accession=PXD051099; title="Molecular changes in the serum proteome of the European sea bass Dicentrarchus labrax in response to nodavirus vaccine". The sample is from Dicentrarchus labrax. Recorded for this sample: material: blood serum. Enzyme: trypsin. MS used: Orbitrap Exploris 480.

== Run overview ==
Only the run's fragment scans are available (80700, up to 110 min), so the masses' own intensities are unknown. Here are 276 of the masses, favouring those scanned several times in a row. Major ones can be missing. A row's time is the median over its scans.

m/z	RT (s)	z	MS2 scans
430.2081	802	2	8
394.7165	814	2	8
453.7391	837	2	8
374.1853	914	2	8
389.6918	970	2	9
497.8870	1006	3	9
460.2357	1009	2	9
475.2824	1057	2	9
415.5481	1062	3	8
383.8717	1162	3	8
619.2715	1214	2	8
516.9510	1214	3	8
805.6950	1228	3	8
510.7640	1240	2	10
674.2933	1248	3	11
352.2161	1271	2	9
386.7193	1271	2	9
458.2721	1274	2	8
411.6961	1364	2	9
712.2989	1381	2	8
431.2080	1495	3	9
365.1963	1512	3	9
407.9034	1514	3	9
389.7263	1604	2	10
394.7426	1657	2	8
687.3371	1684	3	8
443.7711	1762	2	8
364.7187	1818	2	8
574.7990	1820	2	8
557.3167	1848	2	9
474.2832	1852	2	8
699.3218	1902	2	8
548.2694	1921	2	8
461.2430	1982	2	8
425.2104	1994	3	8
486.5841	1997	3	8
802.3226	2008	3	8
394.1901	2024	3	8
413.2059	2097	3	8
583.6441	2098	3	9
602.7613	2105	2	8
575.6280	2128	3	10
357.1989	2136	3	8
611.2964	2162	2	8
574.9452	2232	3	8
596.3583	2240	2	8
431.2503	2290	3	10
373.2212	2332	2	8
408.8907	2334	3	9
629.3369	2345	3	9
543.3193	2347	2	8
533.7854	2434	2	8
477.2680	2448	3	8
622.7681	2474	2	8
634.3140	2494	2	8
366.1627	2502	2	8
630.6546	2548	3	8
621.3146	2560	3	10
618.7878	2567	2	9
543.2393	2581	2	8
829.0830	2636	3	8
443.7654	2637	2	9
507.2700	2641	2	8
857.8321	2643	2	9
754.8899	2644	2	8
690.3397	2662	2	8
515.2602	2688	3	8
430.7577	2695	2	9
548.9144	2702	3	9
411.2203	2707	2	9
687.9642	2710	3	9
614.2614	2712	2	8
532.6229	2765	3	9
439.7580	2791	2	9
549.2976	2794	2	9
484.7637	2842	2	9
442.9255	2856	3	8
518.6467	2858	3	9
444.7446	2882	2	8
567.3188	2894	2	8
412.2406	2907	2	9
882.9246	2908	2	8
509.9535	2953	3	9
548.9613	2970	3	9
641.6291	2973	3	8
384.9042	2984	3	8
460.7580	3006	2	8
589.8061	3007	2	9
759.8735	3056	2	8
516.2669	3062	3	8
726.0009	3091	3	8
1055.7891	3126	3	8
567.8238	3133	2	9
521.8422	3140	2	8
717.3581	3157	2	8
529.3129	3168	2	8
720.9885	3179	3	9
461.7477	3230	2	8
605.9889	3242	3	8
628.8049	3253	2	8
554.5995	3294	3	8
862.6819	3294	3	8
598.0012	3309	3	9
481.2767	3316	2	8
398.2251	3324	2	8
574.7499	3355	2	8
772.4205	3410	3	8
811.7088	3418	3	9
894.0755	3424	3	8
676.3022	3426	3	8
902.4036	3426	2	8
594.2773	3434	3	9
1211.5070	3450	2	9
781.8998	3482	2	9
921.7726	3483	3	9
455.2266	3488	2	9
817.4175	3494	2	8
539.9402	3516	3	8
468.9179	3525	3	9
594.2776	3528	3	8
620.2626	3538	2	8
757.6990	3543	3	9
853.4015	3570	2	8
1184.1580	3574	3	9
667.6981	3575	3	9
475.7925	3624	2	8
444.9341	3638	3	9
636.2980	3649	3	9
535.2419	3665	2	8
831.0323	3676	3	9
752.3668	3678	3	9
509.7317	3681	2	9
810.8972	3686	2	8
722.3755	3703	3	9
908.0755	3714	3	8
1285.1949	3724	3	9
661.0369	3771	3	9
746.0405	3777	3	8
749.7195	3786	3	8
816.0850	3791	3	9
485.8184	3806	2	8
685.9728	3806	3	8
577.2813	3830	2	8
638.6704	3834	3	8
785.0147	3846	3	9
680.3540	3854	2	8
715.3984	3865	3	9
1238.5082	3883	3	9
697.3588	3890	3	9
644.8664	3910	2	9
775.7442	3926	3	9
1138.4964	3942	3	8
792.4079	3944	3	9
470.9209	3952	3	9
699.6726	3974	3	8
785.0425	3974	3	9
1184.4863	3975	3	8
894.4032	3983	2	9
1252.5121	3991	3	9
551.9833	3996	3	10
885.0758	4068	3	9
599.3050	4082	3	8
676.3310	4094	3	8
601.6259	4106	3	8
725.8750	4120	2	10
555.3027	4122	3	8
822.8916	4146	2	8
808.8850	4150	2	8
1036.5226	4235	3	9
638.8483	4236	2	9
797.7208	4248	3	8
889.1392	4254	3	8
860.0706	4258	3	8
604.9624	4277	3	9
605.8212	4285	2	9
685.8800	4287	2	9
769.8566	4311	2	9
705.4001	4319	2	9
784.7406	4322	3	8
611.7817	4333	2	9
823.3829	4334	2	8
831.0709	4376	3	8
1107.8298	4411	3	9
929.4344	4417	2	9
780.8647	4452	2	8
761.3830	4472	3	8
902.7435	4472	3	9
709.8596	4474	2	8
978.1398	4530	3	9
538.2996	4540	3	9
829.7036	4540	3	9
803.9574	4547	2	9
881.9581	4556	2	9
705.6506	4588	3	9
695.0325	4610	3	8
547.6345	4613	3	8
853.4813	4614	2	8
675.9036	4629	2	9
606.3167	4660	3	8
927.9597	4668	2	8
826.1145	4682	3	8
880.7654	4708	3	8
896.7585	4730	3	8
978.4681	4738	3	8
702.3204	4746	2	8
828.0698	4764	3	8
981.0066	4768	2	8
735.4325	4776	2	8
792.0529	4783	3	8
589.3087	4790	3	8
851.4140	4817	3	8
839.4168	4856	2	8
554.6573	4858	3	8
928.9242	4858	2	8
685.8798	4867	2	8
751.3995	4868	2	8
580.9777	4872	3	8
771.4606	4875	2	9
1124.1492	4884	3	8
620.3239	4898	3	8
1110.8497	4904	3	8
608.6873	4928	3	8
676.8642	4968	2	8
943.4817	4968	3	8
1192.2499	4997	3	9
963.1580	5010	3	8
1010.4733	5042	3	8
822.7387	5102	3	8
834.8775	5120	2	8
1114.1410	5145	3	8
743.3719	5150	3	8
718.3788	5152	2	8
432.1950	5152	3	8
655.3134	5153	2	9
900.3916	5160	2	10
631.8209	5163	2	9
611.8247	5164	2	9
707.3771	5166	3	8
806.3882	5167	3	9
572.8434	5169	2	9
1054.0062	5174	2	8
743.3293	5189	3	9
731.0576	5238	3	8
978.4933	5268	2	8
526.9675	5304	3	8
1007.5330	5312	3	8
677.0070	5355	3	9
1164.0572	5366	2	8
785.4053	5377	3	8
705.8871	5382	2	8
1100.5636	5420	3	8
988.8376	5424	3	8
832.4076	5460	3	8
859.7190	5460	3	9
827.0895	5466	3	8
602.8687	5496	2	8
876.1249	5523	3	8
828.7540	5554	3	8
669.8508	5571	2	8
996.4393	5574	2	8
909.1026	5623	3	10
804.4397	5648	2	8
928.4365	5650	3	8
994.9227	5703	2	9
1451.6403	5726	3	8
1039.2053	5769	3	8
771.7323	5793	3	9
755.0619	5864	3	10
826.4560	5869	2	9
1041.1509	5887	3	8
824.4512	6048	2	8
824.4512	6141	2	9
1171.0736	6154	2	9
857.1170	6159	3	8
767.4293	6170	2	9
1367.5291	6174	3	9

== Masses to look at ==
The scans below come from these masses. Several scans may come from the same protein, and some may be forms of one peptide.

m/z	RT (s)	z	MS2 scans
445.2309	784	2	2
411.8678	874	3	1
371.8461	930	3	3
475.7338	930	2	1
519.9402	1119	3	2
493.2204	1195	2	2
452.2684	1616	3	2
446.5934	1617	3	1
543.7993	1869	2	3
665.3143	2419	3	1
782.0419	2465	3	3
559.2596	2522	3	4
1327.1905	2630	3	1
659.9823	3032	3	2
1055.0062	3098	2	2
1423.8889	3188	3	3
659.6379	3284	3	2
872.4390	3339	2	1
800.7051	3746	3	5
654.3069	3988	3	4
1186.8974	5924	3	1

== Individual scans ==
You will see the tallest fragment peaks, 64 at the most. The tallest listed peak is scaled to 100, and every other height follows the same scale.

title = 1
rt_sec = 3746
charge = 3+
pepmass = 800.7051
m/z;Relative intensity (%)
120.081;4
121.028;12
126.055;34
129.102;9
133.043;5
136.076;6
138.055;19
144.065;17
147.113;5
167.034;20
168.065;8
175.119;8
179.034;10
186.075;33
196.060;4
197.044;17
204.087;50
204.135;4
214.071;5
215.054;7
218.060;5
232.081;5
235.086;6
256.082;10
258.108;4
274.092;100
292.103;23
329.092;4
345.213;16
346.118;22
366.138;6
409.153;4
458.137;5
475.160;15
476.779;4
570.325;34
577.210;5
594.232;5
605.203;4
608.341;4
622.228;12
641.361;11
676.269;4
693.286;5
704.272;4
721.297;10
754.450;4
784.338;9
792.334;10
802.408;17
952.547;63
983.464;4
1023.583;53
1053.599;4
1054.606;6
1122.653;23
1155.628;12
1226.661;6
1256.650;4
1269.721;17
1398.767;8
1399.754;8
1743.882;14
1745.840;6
Peptide: C[Carbamidomethyl]GQEFVAPTLAPQPTK, carrying O-linked sugar of composition HexNAc1Hex1NeuAc1 (+656.228 Da) at an undetermined site (0.90)
Source protein: Prothrombin (f2, A0A8C4GZG9)
Labelled peaks:
m/z 120.081: Imm-F
m/z 129.102: y1-H2O
m/z 133.043: a1
m/z 138.055: oxonium HexNAc fragment
m/z 144.065: oxonium HexNAc fragment
m/z 147.113: y1
m/z 168.065: oxonium HexNAc-2H2O
m/z 186.075: oxonium HexNAc-H2O
m/z 204.087: oxonium HexNAc
m/z 218.060: b2
m/z 258.108: int. QE
m/z 274.092: oxonium NeuAc-H2O
m/z 292.103: oxonium NeuAc
m/z 329.092: b3-NH3
m/z 345.213: y3
m/z 346.118: b3
m/z 366.138: oxonium HexHexNAc
m/z 458.137: b4-NH3
m/z 475.160: b4
m/z 476.779: y9++
m/z 570.325: y5
m/z 594.232: a5
m/z 605.203: b5-NH3
m/z 608.341: int. PTLAPQ
m/z 622.228: b5
m/z 641.361: y6
m/z 704.272: b6-NH3
m/z 721.297: b6
m/z 754.450: y7
m/z 792.334: b7
m/z 952.547: y9
m/z 1023.583: y10
m/z 1122.653: y11
m/z 1269.721: y12
m/z 1398.767: y13
m/z 1743.882: Y0

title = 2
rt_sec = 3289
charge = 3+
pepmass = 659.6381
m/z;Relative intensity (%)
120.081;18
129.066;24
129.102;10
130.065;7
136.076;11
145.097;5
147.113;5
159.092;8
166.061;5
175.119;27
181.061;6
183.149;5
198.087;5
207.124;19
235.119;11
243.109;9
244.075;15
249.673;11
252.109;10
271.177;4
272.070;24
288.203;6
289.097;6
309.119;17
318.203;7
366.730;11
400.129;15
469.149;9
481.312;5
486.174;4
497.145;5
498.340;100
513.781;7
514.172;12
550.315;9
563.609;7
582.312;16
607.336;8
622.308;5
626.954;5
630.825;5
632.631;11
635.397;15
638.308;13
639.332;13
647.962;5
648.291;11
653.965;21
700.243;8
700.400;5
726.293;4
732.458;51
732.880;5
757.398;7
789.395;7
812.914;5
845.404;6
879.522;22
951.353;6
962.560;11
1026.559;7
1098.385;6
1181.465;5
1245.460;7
Peptide: [Gln->pyro-Glu]-QC[Carbamidomethyl]QNWNHM[Oxidation]FPHPIIR (0.99)
Source protein: Prothrombin (f2, A0A8C4GZG9)
Labelled peaks:
m/z 120.081: Imm-F
m/z 159.092: Imm-W
m/z 175.119: y1
m/z 207.124: int. PH-CO
m/z 235.119: int. PH
m/z 243.109: int. QN
m/z 244.075: a2
m/z 249.673: y4++
m/z 252.109: int. NH
m/z 271.177: y2-NH3
m/z 272.070: b2
m/z 288.203: y2
m/z 289.097: int. C[Carbamidomethyl]Q
m/z 318.203: y5++
m/z 366.730: y6++
m/z 400.129: b3
m/z 481.312: y4-NH3
m/z 486.174: a4
m/z 497.145: b4-NH3
m/z 498.340: y4
m/z 513.781: y8++
m/z 514.172: b4
m/z 550.315: y9-CH4SO++
m/z 582.312: y9++
m/z 607.336: y10-CH4SO++
m/z 630.825: y10-NH3++
m/z 635.397: y5
m/z 638.308: prec-CH4SO+++
m/z 639.332: y10++
m/z 653.965: prec-NH3+++
m/z 732.458: y6
m/z 757.398: y12-CH4SO++
m/z 789.395: y12++
m/z 879.522: y7
m/z 951.353: b7
m/z 962.560: y8-CH4SO
m/z 1026.559: y8
m/z 1098.385: b8
m/z 1181.465: b9-CH4SO
m/z 1245.460: b9

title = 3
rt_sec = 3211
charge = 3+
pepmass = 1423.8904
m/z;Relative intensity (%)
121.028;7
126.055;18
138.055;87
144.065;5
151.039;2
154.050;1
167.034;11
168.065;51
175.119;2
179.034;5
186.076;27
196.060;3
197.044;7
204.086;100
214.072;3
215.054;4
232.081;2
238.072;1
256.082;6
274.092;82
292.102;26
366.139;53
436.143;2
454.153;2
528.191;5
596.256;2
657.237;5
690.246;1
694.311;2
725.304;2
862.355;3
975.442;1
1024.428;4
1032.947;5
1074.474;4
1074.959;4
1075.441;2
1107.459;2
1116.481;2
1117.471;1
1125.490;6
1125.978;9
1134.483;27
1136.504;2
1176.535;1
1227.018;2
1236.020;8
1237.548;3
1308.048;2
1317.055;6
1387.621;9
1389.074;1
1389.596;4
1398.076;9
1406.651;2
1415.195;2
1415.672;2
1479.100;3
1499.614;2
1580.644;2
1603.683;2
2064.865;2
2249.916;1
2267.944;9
Peptide: EFNASEPNSNLHENFC[Carbamidomethyl]R with an N-glycan of composition HexNAc4Hex5NeuAc2 (+2204.772 Da) (unlocalised) (0.90)
Source protein: Prothrombin (f2, A0A8C4GZG9)
Labelled peaks:
m/z 138.055: oxonium HexNAc fragment
m/z 144.065: oxonium HexNAc fragment
m/z 168.065: oxonium HexNAc-2H2O
m/z 175.119: y1
m/z 186.076: oxonium HexNAc-H2O
m/z 204.086: oxonium HexNAc
m/z 274.092: oxonium NeuAc-H2O
m/z 292.102: oxonium NeuAc
m/z 366.139: oxonium HexHexNAc
m/z 528.191: oxonium Hex2HexNAc
m/z 596.256: y4
m/z 657.237: oxonium HexHexNAcNeuAc
m/z 694.311: y11++
m/z 725.304: y5
m/z 862.355: y6
m/z 975.442: y7
m/z 1032.947: Y0++
m/z 1134.483: Y1++
m/z 1176.535: y9
m/z 1236.020: Y2++
m/z 1317.055: Y3++
m/z 1387.621: y11
m/z 1398.076: Y4++
m/z 1479.100: Y5++
m/z 1499.614: y12-NH3
m/z 1603.683: y13
m/z 2064.865: Y0
m/z 2267.944: Y1

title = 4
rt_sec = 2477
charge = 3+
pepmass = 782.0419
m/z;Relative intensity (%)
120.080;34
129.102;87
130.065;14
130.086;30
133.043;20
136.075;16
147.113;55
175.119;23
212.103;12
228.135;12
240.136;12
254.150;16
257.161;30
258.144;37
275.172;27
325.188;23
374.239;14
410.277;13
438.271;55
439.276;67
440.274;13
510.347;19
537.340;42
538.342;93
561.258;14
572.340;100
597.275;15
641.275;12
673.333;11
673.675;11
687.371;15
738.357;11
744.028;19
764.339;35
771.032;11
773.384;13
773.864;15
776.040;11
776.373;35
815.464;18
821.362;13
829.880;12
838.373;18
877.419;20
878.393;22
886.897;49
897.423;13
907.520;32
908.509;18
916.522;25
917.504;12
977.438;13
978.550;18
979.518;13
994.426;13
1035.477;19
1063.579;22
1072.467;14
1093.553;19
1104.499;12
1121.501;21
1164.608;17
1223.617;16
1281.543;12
Peptide: NPDNRPSGPWC[Carbamidomethyl]FTKDPTVQK (0.99)
Source protein: Prothrombin (f2, A0A8C4GZG9)
Labelled peaks:
m/z 120.080: Imm-F
m/z 129.102: y1-H2O
m/z 130.086: y1-NH3
m/z 133.043: Imm-C(cam)
m/z 147.113: y1
m/z 212.103: b2
m/z 228.135: int. VQ
m/z 257.161: y2-H2O
m/z 258.144: y2-NH3
m/z 275.172: y2
m/z 374.239: y3
m/z 561.258: b10++
m/z 572.340: y5
m/z 597.275: b5
m/z 641.275: b11++
m/z 673.333: y17+++
m/z 687.371: y6
m/z 744.028: y19+++
m/z 764.339: b7-NH3
m/z 773.384: y13-H2O++
m/z 776.040: prec-H2O+++
m/z 776.373: prec-NH3+++
m/z 815.464: y7
m/z 821.362: b8-NH3
m/z 838.373: b8
m/z 886.897: b15++
m/z 977.438: b17-NH3++
m/z 1035.477: b18++
m/z 1063.579: y9
m/z 1223.617: y10
m/z 1281.543: b11

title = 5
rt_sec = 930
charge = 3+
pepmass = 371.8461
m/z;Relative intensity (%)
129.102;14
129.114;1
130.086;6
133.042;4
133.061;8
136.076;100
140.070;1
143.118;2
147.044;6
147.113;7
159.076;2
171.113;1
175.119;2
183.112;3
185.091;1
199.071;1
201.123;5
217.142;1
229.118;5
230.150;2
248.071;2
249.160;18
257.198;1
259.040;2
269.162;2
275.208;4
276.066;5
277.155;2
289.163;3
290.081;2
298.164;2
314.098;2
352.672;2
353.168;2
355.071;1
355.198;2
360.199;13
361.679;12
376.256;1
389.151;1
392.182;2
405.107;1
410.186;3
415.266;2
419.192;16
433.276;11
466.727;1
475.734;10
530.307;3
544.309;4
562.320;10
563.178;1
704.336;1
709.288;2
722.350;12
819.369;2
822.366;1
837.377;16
Peptide: YLDC[Carbamidomethyl]EGTKK (0.99)
Source protein: Prothrombin (f2, A0A8C4GZG9)
Labelled peaks:
m/z 129.102: y1-H2O
m/z 130.086: y1-NH3
m/z 133.042: Imm-C(cam)
m/z 136.076: Imm-Y
m/z 147.113: y1
m/z 159.076: int. GT
m/z 201.123: int. LD-CO
m/z 217.142: y4++
m/z 229.118: int. LD
m/z 230.150: int. TK
m/z 248.071: int. DC[Carbamidomethyl]-CO
m/z 249.160: a2
m/z 257.198: y2-H2O
m/z 275.208: y2
m/z 276.066: int. DC[Carbamidomethyl]
m/z 277.155: b2
m/z 290.081: int. C[Carbamidomethyl]E
m/z 352.672: y6-H2O++
m/z 353.168: y6-NH3++
m/z 361.679: y6++
m/z 376.256: y3
m/z 389.151: int. LDC[Carbamidomethyl]
m/z 392.182: b3
m/z 405.107: int. DC[Carbamidomethyl]E
m/z 410.186: y7-H2O++
m/z 415.266: y4-H2O
m/z 419.192: y7++
m/z 433.276: y4
m/z 466.727: y8-H2O++
m/z 475.734: y8++
m/z 544.309: y5-H2O
m/z 562.320: y5
m/z 704.336: y6-H2O
m/z 722.350: y6
m/z 819.369: y7-H2O
m/z 837.377: y7

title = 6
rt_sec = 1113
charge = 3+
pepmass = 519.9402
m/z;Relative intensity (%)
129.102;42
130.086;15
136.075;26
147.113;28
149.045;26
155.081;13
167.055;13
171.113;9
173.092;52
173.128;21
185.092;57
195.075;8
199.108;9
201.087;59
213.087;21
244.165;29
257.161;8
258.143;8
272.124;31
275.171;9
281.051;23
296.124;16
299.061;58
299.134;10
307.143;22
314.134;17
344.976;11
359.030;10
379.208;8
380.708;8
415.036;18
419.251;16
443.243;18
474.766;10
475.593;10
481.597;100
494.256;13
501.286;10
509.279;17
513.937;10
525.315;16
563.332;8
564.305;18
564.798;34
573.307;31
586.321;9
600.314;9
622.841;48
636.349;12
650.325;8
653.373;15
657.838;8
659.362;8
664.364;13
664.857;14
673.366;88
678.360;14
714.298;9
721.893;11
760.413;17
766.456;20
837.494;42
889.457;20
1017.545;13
Peptide: DPTVQKETC[Carbamidomethyl]RVPK (0.99)
Source protein: Prothrombin (f2, A0A8C4GZG9)
Labelled peaks:
m/z 129.102: y1-H2O
m/z 130.086: y1-NH3
m/z 147.113: y1
m/z 185.092: a2
m/z 195.075: b2-H2O
m/z 213.087: b2
m/z 244.165: y2
m/z 296.124: b3-H2O
m/z 314.134: b3
m/z 380.708: y6++
m/z 481.597: y12+++
m/z 509.279: y8++
m/z 513.937: prec-H2O+++
m/z 564.305: y9-H2O++
m/z 564.798: y9-NH3++
m/z 573.307: y9++
m/z 622.841: y10++
m/z 659.362: y5
m/z 664.364: y11-H2O++
m/z 664.857: y11-NH3++
m/z 673.366: y11++
m/z 721.893: y12++
m/z 760.413: y6
m/z 889.457: y7
m/z 1017.545: y8
Likely also present: AEALQHIQK, 2+, precursor 519.29. Ions: b2 201.087, b3 272.124, y2 275.171, y4 525.315, b6 650.325, y5 653.373, y6 766.456, y7 837.494

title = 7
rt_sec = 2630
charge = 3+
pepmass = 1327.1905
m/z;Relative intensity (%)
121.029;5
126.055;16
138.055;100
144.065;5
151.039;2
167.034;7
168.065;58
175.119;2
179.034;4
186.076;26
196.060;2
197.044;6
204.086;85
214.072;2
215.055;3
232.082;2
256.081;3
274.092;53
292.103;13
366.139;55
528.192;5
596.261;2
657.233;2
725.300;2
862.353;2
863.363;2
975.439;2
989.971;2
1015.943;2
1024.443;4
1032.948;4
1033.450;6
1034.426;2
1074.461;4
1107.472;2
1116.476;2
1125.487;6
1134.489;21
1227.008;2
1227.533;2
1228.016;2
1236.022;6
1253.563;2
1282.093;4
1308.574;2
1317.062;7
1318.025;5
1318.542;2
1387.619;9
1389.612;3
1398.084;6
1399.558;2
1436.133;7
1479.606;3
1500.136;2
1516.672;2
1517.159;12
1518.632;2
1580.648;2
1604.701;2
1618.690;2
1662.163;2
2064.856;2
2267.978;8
Peptide: no reliable match

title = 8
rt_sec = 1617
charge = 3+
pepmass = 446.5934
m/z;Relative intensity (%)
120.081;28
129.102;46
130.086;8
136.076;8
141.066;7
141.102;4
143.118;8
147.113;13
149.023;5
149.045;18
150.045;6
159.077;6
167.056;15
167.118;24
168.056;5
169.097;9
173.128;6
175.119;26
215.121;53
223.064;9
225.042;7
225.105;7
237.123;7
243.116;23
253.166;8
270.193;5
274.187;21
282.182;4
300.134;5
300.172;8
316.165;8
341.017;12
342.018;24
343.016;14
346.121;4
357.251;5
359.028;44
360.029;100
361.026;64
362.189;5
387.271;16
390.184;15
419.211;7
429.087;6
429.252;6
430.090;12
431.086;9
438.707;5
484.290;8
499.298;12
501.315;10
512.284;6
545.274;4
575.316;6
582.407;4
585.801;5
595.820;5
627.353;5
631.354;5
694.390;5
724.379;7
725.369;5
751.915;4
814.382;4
Peptide: IRTQQN[Ammonia-loss]INIVR (0.35)
Source protein: Prothrombin (f2, A0A8C4GZG9), if the peptide is right
Labelled peaks:
m/z 175.119: y1
m/z 253.166: b2-NH3
m/z 270.193: b2
m/z 274.187: y2
m/z 387.271: y3
m/z 484.290: y4-NH3
m/z 499.298: b4
m/z 501.315: y4
m/z 627.353: b5
m/z 694.390: y6-NH3
m/z 724.379: b6

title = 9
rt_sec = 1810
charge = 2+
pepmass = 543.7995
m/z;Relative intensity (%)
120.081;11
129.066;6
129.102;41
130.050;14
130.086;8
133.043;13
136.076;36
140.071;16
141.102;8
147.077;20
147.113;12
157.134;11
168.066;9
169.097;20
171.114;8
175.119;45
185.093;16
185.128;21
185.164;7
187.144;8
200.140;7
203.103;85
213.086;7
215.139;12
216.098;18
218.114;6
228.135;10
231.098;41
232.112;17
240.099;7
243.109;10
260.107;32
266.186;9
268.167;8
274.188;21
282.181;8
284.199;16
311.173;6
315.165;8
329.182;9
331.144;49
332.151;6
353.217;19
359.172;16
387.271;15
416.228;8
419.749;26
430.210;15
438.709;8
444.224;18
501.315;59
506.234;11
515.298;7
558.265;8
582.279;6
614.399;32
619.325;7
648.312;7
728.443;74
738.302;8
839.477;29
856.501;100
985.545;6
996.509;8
Peptide: TQ[Deamidated]QNINIVR (0.99)
Source protein: Prothrombin (f2, A0A8C4GZG9)
Labelled peaks:
m/z 175.119: y1
m/z 200.140: int. NI-CO
m/z 203.103: a2
m/z 213.086: b2-H2O
m/z 228.135: int. NI
m/z 231.098: b2
m/z 243.109: int. QN
m/z 274.188: y2
m/z 387.271: y3
m/z 501.315: y4
m/z 614.399: y5
m/z 728.443: y6
m/z 839.477: y7-NH3
m/z 856.501: y7
m/z 985.545: y8

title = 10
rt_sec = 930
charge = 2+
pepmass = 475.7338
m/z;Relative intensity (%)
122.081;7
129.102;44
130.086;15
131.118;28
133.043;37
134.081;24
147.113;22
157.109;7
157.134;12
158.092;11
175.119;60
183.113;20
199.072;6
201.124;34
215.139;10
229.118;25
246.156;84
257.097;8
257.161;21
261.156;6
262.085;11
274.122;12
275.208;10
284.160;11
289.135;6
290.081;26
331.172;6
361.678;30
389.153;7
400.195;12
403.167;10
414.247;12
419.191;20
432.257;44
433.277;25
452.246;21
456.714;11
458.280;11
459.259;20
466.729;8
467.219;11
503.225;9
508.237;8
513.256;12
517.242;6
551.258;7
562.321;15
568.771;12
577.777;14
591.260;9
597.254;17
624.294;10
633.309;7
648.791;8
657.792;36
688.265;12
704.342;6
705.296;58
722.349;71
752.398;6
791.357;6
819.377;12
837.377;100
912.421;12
Relative to scan 5, this peptide measures about 163.06 Da lighter. Shared peaks include that scan's y1, y2, y4, y5, y6, y6++, y7 and y7++. Moved by the same mass: that scan's b3 to 229.118 (b2 here).
Peptide: LDC[Carbamidomethyl]EGTKK (0.99)
Source protein: Prothrombin (f2, A0A8C4GZG9)
Labelled peaks:
m/z 129.102: y1-H2O
m/z 130.086: y1-NH3
m/z 133.043: Imm-C(cam)
m/z 147.113: y1
m/z 201.124: a2
m/z 229.118: b2
m/z 275.208: y2
m/z 361.678: y6++
m/z 389.153: b3
m/z 419.191: y7++
m/z 433.277: y4
m/z 466.729: prec-H2O++
m/z 467.219: prec-NH3++
m/z 562.321: y5
m/z 704.342: y6-H2O
m/z 722.349: y6
m/z 837.377: y7

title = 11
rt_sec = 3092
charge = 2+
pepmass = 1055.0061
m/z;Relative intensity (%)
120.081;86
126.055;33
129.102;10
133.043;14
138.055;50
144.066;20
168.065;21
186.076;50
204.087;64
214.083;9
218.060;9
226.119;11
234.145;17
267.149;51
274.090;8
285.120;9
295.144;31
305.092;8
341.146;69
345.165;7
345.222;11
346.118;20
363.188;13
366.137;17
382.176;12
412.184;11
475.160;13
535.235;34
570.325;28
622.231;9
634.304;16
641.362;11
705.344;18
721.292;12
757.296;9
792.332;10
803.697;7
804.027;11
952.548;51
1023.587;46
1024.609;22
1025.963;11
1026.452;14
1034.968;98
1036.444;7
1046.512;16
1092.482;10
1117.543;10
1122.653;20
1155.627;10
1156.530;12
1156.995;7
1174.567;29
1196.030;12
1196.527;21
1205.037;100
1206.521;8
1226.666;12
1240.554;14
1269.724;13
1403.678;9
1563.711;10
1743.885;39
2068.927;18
Peptide: C[Carbamidomethyl]GQEFVAPTLAPQPTK with O-linked sugar of composition HexNAc1Hex1 (+365.132 Da); the site is not settled (0.90)
Source protein: Prothrombin (f2, A0A8C4GZG9)
Labelled peaks:
m/z 120.081: Imm-F
m/z 129.102: y1-H2O
m/z 133.043: a1
m/z 138.055: oxonium HexNAc fragment
m/z 144.066: oxonium HexNAc fragment
m/z 168.065: oxonium HexNAc-2H2O
m/z 186.076: oxonium HexNAc-H2O
m/z 204.087: oxonium HexNAc
m/z 218.060: b2
m/z 226.119: int. PQ
m/z 346.118: b3
m/z 366.137: oxonium HexHexNAc
m/z 475.160: b4
m/z 570.325: y5
m/z 622.231: b5
m/z 641.362: y6
m/z 721.292: b6
m/z 792.332: b7
m/z 952.548: y9
m/z 1023.587: y10
m/z 1122.653: y11
m/z 1174.567: b11
m/z 1269.724: y12
m/z 1743.885: Y0

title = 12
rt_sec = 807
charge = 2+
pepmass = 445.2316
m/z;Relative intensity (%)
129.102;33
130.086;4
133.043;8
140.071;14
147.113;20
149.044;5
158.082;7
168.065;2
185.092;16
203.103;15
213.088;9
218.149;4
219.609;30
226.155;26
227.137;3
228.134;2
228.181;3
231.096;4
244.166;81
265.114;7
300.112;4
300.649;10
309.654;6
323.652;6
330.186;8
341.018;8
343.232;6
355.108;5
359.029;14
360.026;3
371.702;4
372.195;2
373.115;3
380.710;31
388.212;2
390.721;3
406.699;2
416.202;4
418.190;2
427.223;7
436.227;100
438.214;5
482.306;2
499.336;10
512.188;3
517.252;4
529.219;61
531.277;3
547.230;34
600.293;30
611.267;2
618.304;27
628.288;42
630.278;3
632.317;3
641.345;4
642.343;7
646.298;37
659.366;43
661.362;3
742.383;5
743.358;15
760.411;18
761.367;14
Against scan 6, the neutral mass is about 668.35 Da lighter. Shared peaks include that scan's y1, y2, y5, y6 and y6++.
Peptide: ETC[Carbamidomethyl]RVPK (0.99)
Source protein: Prothrombin (f2, A0A8C4GZG9)
Labelled peaks:
m/z 129.102: y1-H2O
m/z 130.086: y1-NH3
m/z 133.043: Imm-C(cam)
m/z 147.113: y1
m/z 203.103: a2
m/z 213.088: b2-H2O
m/z 226.155: y2-H2O
m/z 227.137: y2-NH3
m/z 231.096: b2
m/z 244.166: y2
m/z 265.114: b4-H2O++
m/z 323.652: b5++
m/z 330.186: y5++
m/z 343.232: y3
m/z 371.702: y6-H2O++
m/z 372.195: y6-NH3++
m/z 373.115: b3-H2O
m/z 380.710: y6++
m/z 418.190: int. TC[Carbamidomethyl]R
m/z 436.227: prec-H2O++
m/z 482.306: y4-NH3
m/z 499.336: y4
m/z 517.252: int. TC[Carbamidomethyl]RV
m/z 529.219: b4-H2O
m/z 547.230: b4
m/z 618.304: a5
m/z 628.288: b5-H2O
m/z 642.343: y5-NH3
m/z 646.298: b5
m/z 659.366: y5
m/z 743.358: b6
m/z 760.411: y6

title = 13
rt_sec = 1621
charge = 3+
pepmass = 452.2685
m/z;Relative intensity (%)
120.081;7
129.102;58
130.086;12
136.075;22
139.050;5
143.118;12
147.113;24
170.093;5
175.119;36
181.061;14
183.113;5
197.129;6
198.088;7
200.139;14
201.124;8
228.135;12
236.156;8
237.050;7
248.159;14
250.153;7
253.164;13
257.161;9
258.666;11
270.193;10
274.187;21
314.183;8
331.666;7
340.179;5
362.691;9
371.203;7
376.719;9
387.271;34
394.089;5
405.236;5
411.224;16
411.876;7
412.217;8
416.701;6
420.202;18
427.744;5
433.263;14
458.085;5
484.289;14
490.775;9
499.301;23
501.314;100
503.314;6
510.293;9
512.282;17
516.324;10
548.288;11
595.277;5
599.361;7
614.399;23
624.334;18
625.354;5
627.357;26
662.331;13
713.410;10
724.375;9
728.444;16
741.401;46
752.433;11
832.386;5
Relative to scan 9, the neutral mass is about 268.20 Da heavier. Shared peaks include scan 9's y1, y2, y3, y4, y5 and y6. Shifted by that mass: that scan's b2 to 499.301 (b4 here).
Peptide: IRTQQNINIVR (0.99)
Source protein: Prothrombin (f2, A0A8C4GZG9)
Labelled peaks:
m/z 175.119: y1
m/z 200.139: int. NI-CO
m/z 228.135: int. NI
m/z 250.153: b4++
m/z 253.164: b2-NH3
m/z 257.161: y2-NH3
m/z 270.193: b2
m/z 274.187: y2
m/z 314.183: b5++
m/z 362.691: b6-NH3++
m/z 371.203: b6++
m/z 387.271: y3
m/z 427.744: b7++
m/z 484.289: y4-NH3
m/z 499.301: b4
m/z 501.314: y4
m/z 599.361: a5
m/z 614.399: y5
m/z 627.357: b5
m/z 713.410: a6
m/z 724.375: b6-NH3
m/z 728.444: y6
m/z 741.401: b6
Likely also present: NM[Oxidation]DDIKNVYTK, 3+, precursor 452.89. Ions: y1 147.113, y2 248.159, y3 411.224, y4 510.293, y5 624.334, y6 752.433

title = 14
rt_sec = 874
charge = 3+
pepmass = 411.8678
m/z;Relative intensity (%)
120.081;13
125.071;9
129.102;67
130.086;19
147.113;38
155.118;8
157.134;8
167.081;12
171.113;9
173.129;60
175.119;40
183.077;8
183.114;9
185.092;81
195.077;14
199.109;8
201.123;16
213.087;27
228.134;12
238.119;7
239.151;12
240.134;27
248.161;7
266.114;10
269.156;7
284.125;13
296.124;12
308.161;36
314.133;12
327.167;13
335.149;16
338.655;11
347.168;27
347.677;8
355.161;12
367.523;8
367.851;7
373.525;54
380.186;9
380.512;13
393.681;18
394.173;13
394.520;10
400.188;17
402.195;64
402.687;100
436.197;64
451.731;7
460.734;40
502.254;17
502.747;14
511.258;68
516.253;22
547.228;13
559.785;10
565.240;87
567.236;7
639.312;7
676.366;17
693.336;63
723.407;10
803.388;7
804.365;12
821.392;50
Against scan 6, this peptide measures about 324.22 Da lighter. The peaks in common include scan 6's b2 and b3. Shifted by that mass, divided by the ion's charge: scan 6's y5 to 335.149 (y2 here), y6 to 436.197 (y3 here), y7 to 565.240 (y4 here), y8 to 693.336 (y5 here), y8++ to 347.168 (y5++ here).
Peptide: DPTVQKETC[Carbamidomethyl]R (0.99)
Source protein: Prothrombin (f2, A0A8C4GZG9)
Labelled peaks:
m/z 171.113: int. PT-CO
m/z 173.129: int. TV-CO
m/z 175.119: y1
m/z 183.114: int. TV-H2O
m/z 185.092: a2
m/z 195.077: b2-H2O
m/z 199.109: int. PT
m/z 201.123: int. TV
m/z 213.087: b2
m/z 228.134: int. VQ
m/z 296.124: b3-H2O
m/z 314.133: b3
m/z 335.149: y2
m/z 338.655: y5-NH3++
m/z 347.168: y5++
m/z 373.525: y9+++
m/z 402.195: y6-H2O++
m/z 402.687: y6-NH3++
m/z 436.197: y3
m/z 451.731: y7-H2O++
m/z 460.734: y7++
m/z 502.254: y8-H2O++
m/z 502.747: y8-NH3++
m/z 511.258: y8++
m/z 547.228: y4-H2O
m/z 559.785: y9++
m/z 565.240: y4
m/z 693.336: y5
m/z 803.388: y6-H2O
m/z 804.365: y6-NH3
m/z 821.392: y6

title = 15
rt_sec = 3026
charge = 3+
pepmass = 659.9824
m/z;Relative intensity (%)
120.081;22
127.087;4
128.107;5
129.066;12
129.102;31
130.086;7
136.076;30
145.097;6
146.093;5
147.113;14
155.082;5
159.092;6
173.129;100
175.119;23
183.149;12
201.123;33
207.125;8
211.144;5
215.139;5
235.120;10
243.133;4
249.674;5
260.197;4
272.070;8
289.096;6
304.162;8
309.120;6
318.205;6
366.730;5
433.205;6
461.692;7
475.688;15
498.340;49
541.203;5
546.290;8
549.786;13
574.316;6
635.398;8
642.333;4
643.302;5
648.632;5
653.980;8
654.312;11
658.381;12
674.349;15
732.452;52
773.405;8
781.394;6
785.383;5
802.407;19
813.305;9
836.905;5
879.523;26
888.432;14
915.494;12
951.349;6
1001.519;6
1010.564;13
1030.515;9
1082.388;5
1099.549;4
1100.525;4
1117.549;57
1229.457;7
Compared with scan 2, this peptide measures about 1.03 Da heavier. The peaks in common include scan 2's y1, y4, y4++, y5, y5++, y6, y6++ and y7.
Peptide: QC[Carbamidomethyl]QNWNHMFPHPIIR (0.99)
Source protein: Prothrombin (f2, A0A8C4GZG9)
Labelled peaks:
m/z 120.081: Imm-F
m/z 159.092: Imm-W
m/z 175.119: y1
m/z 249.674: y4++
m/z 272.070: b2-NH3
m/z 289.096: b2
m/z 318.205: y5++
m/z 366.730: y6++
m/z 475.688: b7-H2O++
m/z 498.340: y4
m/z 541.203: b8-H2O++
m/z 574.316: y9++
m/z 635.398: y5
m/z 653.980: prec-H2O+++
m/z 654.312: prec-NH3+++
m/z 732.452: y6
m/z 781.394: y12++
m/z 813.305: b6-H2O
m/z 836.905: y13-NH3++
m/z 879.523: y7
m/z 951.349: b7-NH3
m/z 1010.564: y8
m/z 1082.388: b8-NH3
m/z 1229.457: b9-NH3
Likely also present: YGPLDDPSVVEK, 2+, precursor 659.83. Ions: y1 147.113, y6 658.381, y7 773.405, y8 888.432, y9 1001.519

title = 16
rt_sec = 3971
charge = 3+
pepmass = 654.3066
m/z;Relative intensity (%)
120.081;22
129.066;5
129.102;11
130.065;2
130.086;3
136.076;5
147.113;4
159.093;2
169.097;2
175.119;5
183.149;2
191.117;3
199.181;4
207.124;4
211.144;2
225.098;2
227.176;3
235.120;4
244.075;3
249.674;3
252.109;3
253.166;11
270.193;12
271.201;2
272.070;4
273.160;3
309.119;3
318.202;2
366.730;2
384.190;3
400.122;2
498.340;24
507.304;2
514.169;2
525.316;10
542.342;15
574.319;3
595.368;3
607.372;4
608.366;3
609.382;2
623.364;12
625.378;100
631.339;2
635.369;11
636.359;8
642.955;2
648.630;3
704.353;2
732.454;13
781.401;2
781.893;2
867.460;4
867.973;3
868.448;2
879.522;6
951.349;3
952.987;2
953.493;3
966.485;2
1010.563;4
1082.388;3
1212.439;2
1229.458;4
Compared with scan 2, this peptide measures about 15.99 Da lighter. Shared peaks include scan 2's b7, y1, y4, y4++, y5++, y6, y6++ and y7. Moved by the same mass, divided by the ion's charge: scan 2's b8 to 1082.388, b9 to 1229.458, y8 to 1010.563, y9++ to 574.319, y10++ to 631.339.
Peptide: [Gln->pyro-Glu]-QC[Carbamidomethyl]QNWNHMFPHPIIR (0.99)
Source protein: Prothrombin (f2, A0A8C4GZG9)
Labelled peaks:
m/z 120.081: Imm-F
m/z 159.093: Imm-W
m/z 175.119: y1
m/z 244.075: a2
m/z 249.674: y4++
m/z 270.193: y2-H2O
m/z 272.070: b2
m/z 318.202: y5++
m/z 366.730: y6++
m/z 400.122: b3
m/z 498.340: y4
m/z 514.169: b4
m/z 574.319: y9++
m/z 631.339: y10++
m/z 648.630: prec-NH3+++
m/z 732.454: y6
m/z 781.401: y12++
m/z 879.522: y7
m/z 951.349: b7
m/z 1010.563: y8
m/z 1082.388: b8
m/z 1212.439: b9-NH3
m/z 1229.458: b9

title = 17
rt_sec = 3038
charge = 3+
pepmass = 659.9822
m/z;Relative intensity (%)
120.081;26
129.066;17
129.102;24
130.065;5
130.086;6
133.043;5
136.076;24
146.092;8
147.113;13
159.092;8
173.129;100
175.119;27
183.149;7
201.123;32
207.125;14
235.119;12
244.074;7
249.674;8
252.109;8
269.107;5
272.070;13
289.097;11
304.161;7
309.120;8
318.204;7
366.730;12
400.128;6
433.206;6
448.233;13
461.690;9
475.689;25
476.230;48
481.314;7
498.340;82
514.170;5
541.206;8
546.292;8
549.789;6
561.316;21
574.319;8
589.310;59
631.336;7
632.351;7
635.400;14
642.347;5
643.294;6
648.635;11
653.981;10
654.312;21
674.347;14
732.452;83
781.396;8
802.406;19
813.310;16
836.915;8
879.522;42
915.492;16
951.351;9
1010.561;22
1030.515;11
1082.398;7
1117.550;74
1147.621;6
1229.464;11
Same precursor as scan 15 and at about the same time. The peaks in common include scan 15's y5, y5++, y6, y6++, y7, y8, y9++ and y12++.
Peptide: QC[Carbamidomethyl]QNWNHMFPHPIIR (0.99)
Source protein: Prothrombin (f2, A0A8C4GZG9)
Labelled peaks:
m/z 120.081: Imm-F
m/z 133.043: Imm-C(cam)
m/z 159.092: Imm-W
m/z 175.119: y1
m/z 207.125: int. PH-CO
m/z 235.119: int. PH
m/z 249.674: y4++
m/z 252.109: int. NH
m/z 269.107: int. HM
m/z 272.070: b2-NH3
m/z 289.097: b2
m/z 318.204: y5++
m/z 366.730: y6++
m/z 400.128: b3-NH3
m/z 475.689: b7-H2O++
m/z 481.314: y4-NH3
m/z 498.340: y4
m/z 514.170: b4-NH3
m/z 541.206: b8-H2O++
m/z 574.319: y9++
m/z 631.336: y10++
m/z 635.400: y5
m/z 653.981: prec-H2O+++
m/z 654.312: prec-NH3+++
m/z 732.452: y6
m/z 781.396: y12++
m/z 813.310: b6-H2O
m/z 836.915: y13-NH3++
m/z 879.522: y7
m/z 951.351: b7-NH3
m/z 1010.561: y8
m/z 1082.398: b8-NH3
m/z 1147.621: y9
m/z 1229.464: b9-NH3

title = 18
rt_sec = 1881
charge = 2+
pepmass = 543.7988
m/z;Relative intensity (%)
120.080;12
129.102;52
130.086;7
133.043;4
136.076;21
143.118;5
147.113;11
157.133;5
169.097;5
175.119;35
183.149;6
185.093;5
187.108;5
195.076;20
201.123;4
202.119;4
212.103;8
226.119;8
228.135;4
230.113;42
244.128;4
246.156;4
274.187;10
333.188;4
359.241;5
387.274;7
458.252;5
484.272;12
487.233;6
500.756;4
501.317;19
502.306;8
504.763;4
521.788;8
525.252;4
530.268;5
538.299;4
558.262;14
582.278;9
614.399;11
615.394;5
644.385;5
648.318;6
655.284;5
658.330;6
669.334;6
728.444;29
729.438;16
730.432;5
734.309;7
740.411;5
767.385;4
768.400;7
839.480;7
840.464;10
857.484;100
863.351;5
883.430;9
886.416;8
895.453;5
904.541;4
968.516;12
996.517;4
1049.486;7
Same precursor as scan 9. A modification may sit on another residue here, which would move the fragments between the two sites. Recurring here: scan 9's y1, y2, y3, y4, y5 and y6.
Peptide: TQQ[Deamidated]NINIVR (0.70) / TQQN[Deamidated]INIVR (0.25)
Source protein: Prothrombin (f2, A0A8C4GZG9)
Labelled peaks for the first candidate:
m/z 175.119: y1
m/z 202.119: a2
m/z 212.103: b2-H2O
m/z 228.135: int. NI
m/z 230.113: b2
m/z 274.187: y2
m/z 387.274: y3
m/z 501.317: y4
m/z 614.399: y5
m/z 728.444: y6
m/z 840.464: y7-NH3
m/z 857.484: y7
m/z 895.453: b8-NH3
m/z 968.516: y8-NH3

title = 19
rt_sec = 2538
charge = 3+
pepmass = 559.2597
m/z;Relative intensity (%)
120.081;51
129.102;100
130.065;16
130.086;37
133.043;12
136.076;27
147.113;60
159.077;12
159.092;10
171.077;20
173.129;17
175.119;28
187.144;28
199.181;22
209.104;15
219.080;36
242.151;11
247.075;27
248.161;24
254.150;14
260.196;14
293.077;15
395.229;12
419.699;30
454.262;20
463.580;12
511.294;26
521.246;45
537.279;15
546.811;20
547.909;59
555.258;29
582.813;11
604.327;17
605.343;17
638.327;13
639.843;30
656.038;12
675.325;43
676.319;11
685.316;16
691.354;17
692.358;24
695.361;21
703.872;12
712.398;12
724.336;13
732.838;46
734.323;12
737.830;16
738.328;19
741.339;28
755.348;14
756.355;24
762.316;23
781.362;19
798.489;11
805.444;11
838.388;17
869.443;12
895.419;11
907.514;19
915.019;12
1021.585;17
Relative to scan 4, the neutral mass is about 668.35 Da lighter. Recurring here: scan 4's b8 and y1. Shifted by that mass, divided by the ion's charge: scan 4's y9 to 395.229 (y3 here), y10 to 555.258 (y4 here), y19+++ to 521.246 (y13+++ here).
Peptide: NPDNRPSGPWC[Carbamidomethyl]FTK (0.99)
Source protein: Prothrombin (f2, A0A8C4GZG9)
Labelled peaks:
m/z 120.081: Imm-F
m/z 129.102: y1-H2O
m/z 130.086: y1-NH3
m/z 133.043: Imm-C(cam)
m/z 147.113: y1
m/z 159.092: Imm-W
m/z 248.161: y2
m/z 395.229: y3
m/z 419.699: b8++
m/z 521.246: y13+++
m/z 555.258: y4
m/z 675.325: y11++
m/z 676.319: b6-H2O
m/z 732.838: y12++
m/z 741.339: y5
m/z 781.362: b7
m/z 838.388: b8
m/z 895.419: y7

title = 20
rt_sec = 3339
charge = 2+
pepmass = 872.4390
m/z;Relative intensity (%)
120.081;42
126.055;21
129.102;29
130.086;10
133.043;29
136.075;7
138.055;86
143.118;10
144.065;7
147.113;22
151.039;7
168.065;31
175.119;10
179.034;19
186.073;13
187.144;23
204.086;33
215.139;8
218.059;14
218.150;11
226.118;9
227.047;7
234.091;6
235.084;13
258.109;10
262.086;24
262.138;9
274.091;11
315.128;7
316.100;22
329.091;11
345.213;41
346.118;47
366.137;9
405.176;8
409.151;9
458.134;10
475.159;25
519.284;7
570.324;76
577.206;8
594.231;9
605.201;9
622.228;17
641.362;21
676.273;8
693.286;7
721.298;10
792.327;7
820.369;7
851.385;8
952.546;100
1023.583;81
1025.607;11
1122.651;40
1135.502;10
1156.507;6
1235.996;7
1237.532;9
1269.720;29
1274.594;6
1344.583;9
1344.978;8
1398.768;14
Peptide: C[Carbamidomethyl]GQEFVAPTLAPQPTK (0.99)
Source protein: Prothrombin (f2, A0A8C4GZG9)
Labelled peaks:
m/z 120.081: Imm-F
m/z 129.102: y1-H2O
m/z 130.086: y1-NH3
m/z 133.043: a1
m/z 147.113: y1
m/z 187.144: int. TL-CO
m/z 215.139: int. TL
m/z 218.059: b2
m/z 226.118: int. PQ
m/z 258.109: int. QE
m/z 315.128: int. GQE
m/z 329.091: b3-NH3
m/z 345.213: y3
m/z 346.118: b3
m/z 405.176: int. QEF
m/z 458.134: b4-NH3
m/z 475.159: b4
m/z 570.324: y5
m/z 594.231: a5
m/z 605.201: b5-NH3
m/z 622.228: b5
m/z 641.362: y6
m/z 721.298: b6
m/z 792.327: b7
m/z 952.546: y9
m/z 1023.583: y10
m/z 1122.651: y11
m/z 1269.720: y12
m/z 1398.768: y13

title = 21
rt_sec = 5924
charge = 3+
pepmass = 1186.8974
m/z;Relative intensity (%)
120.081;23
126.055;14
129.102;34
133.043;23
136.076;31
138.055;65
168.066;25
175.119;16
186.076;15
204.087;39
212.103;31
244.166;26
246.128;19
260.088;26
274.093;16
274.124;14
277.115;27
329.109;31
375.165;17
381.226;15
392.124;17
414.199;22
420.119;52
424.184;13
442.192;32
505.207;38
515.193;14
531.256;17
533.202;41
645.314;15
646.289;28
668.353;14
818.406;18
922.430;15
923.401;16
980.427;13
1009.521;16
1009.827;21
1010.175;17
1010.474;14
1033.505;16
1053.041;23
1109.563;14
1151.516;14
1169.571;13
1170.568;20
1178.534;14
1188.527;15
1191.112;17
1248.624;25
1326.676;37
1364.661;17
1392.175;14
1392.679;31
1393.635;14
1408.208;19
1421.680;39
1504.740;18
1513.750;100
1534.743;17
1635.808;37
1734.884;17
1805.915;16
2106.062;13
Peptide: SGDC[Carbamidomethyl]LPNYGVDYIGELAVTLGGHTC[Carbamidomethyl]LQWTHPK (0.99)
Source protein: Prothrombin (f2, A0A8C4GZG9)
Labelled peaks:
m/z 129.102: y1-H2O
m/z 133.043: Imm-C(cam)
m/z 136.076: Imm-Y
m/z 212.103: int. PN
m/z 244.166: y2
m/z 246.128: int. C[Carbamidomethyl]L-CO
m/z 260.088: b3
m/z 274.124: int. C[Carbamidomethyl]L
m/z 375.165: int. PNY
m/z 381.226: y3
m/z 392.124: a4
m/z 420.119: b4
m/z 505.207: a5
m/z 515.193: b5-H2O
m/z 531.256: int. PNYGV
m/z 533.202: b5
m/z 645.314: y10-H2O++
m/z 646.289: int. PNYGVD
m/z 668.353: y5
m/z 818.406: y14++
m/z 1053.041: y19++
m/z 1170.568: y9
m/z 1191.112: y21++
m/z 1248.624: y22++
m/z 1326.676: y24++
m/z 1364.661: y11
m/z 1408.208: y25++
m/z 1421.680: y12
m/z 1504.740: y27-H2O++
m/z 1513.750: y27++
m/z 1534.743: y13
m/z 1635.808: y14
m/z 1734.884: y15
m/z 1805.915: y16

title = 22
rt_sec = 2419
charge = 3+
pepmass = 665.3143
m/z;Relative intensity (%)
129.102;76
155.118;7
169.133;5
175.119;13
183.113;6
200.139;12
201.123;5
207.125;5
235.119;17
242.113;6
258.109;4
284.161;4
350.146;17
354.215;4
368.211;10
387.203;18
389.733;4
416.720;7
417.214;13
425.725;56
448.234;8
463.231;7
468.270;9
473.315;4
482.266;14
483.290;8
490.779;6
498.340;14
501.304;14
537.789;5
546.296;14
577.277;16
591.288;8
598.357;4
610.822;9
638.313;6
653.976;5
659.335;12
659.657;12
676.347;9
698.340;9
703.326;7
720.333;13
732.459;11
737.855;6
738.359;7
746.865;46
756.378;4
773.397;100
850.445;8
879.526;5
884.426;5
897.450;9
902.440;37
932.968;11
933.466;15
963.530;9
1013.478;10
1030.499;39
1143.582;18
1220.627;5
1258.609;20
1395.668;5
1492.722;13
Against scan 15, this peptide measures about 16.00 Da heavier. Recurring here: scan 15's y1, y4, y6 and y7.
Peptide: QC[Carbamidomethyl]QNWNHM[Oxidation]FPHPIIR (0.90)
Source protein: Prothrombin (f2, A0A8C4GZG9)
Labelled peaks:
m/z 175.119: y1
m/z 498.340: y4
m/z 732.459: y6
m/z 879.526: y7
Likely also present: KATSIPHDIQEPVEC[Carbamidomethyl]LR, 3+, precursor 665.01. Ions: b2 200.139, y3 448.234, b5 501.304, y4 577.277, b6 598.357, y5 676.347, y6 773.397, b8 850.445, y7 902.440, b9 963.530, y8 1030.499, y9 1143.582, b11 1220.627, y10 1258.609, y11 1395.668, y12 1492.722

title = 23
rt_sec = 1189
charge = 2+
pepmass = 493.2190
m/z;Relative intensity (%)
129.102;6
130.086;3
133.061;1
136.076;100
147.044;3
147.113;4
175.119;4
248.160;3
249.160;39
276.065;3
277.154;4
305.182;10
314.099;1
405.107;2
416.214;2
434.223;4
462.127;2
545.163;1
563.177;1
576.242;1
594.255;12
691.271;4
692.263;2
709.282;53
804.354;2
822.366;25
Compared with scan 5, this peptide measures about 128.09 Da lighter. The peaks in common include scan 5's b2 and y1. Moved by the same mass: scan 5's y3 to 248.160 (y2 here), y4 to 305.182 (y3 here), y5 to 434.223 (y4 here), y6 to 594.255 (y5 here), y7 to 709.282 (y6 here).
Peptide: YLDC[Carbamidomethyl]EGTK (0.99)
Source protein: Prothrombin (f2, A0A8C4GZG9)
Labelled peaks:
m/z 129.102: y1-H2O
m/z 130.086: y1-NH3
m/z 136.076: Imm-Y
m/z 147.113: y1
m/z 248.160: y2
m/z 249.160: a2
m/z 276.065: int. DC[Carbamidomethyl]
m/z 277.154: b2
m/z 305.182: y3
m/z 405.107: int. DC[Carbamidomethyl]E
m/z 416.214: y4-H2O
m/z 434.223: y4
m/z 462.127: int. DC[Carbamidomethyl]EG
m/z 576.242: y5-H2O
m/z 594.255: y5
m/z 691.271: y6-H2O
m/z 709.282: y6
m/z 804.354: y7-H2O
m/z 822.366: y7

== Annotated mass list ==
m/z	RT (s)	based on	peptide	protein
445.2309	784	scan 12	ETC[Carbamidomethyl]RVPK	Prothrombin (A0A8C4GZG9)
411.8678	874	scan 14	DPTVQKETC[Carbamidomethyl]R	Prothrombin (A0A8C4GZG9)
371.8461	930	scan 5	YLDC[Carbamidomethyl]EGTKK	Prothrombin (A0A8C4GZG9)
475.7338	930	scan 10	LDC[Carbamidomethyl]EGTKK	Prothrombin (A0A8C4GZG9)
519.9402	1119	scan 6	DPTVQKETC[Carbamidomethyl]RVPK	Prothrombin (A0A8C4GZG9)
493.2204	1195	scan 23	YLDC[Carbamidomethyl]EGTK	Prothrombin (A0A8C4GZG9)
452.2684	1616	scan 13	IRTQQNINIVR	Prothrombin (A0A8C4GZG9)
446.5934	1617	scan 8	IRTQQN[Ammonia-loss]INIVR (only a guess)	Prothrombin (A0A8C4GZG9), if the peptide is right
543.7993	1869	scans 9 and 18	TQ[Deamidated]QNINIVR	Prothrombin (A0A8C4GZG9)
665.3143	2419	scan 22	QC[Carbamidomethyl]QNWNHM[Oxidation]FPHPIIR	Prothrombin (A0A8C4GZG9)
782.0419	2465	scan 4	NPDNRPSGPWC[Carbamidomethyl]FTKDPTVQK	Prothrombin (A0A8C4GZG9)
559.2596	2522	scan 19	NPDNRPSGPWC[Carbamidomethyl]FTK	Prothrombin (A0A8C4GZG9)
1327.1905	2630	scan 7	unassigned	-
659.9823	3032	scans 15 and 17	QC[Carbamidomethyl]QNWNHMFPHPIIR	Prothrombin (A0A8C4GZG9)
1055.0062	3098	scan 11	C[Carbamidomethyl]GQEFVAPTLAPQPTK with O-linked sugar of composition HexNAc1Hex1 (+365.132 Da) (unlocalised)	Prothrombin (A0A8C4GZG9)
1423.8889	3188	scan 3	EFNASEPNSNLHENFC[Carbamidomethyl]R, carrying an N-glycan of composition HexNAc4Hex5NeuAc2 (+2204.772 Da) at an undetermined site	Prothrombin (A0A8C4GZG9)
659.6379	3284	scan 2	[Gln->pyro-Glu]-QC[Carbamidomethyl]QNWNHM[Oxidation]FPHPIIR	Prothrombin (A0A8C4GZG9)
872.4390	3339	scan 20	C[Carbamidomethyl]GQEFVAPTLAPQPTK	Prothrombin (A0A8C4GZG9)
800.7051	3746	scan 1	C[Carbamidomethyl]GQEFVAPTLAPQPTK and O-linked sugar of composition HexNAc1Hex1NeuAc1 (+656.228 Da), position not fixed by the fragments	Prothrombin (A0A8C4GZG9)
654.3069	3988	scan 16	[Gln->pyro-Glu]-QC[Carbamidomethyl]QNWNHMFPHPIIR	Prothrombin (A0A8C4GZG9)
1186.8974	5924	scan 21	SGDC[Carbamidomethyl]LPNYGVDYIGELAVTLGGHTC[Carbamidomethyl]LQWTHPK	Prothrombin (A0A8C4GZG9)

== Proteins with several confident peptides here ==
- Scans 1, 2, 3, 4, 5, 6, 9, 10, 11, 12, 13, 14, 15, 16, 17, 18, 19, 20, 21, 22 and 23: 14 peptides of Prothrombin (f2, A0A8C4GZG9). These scans cover residues 85-104 and 131-237 of its 618 residues. Scan 8 may belong here too.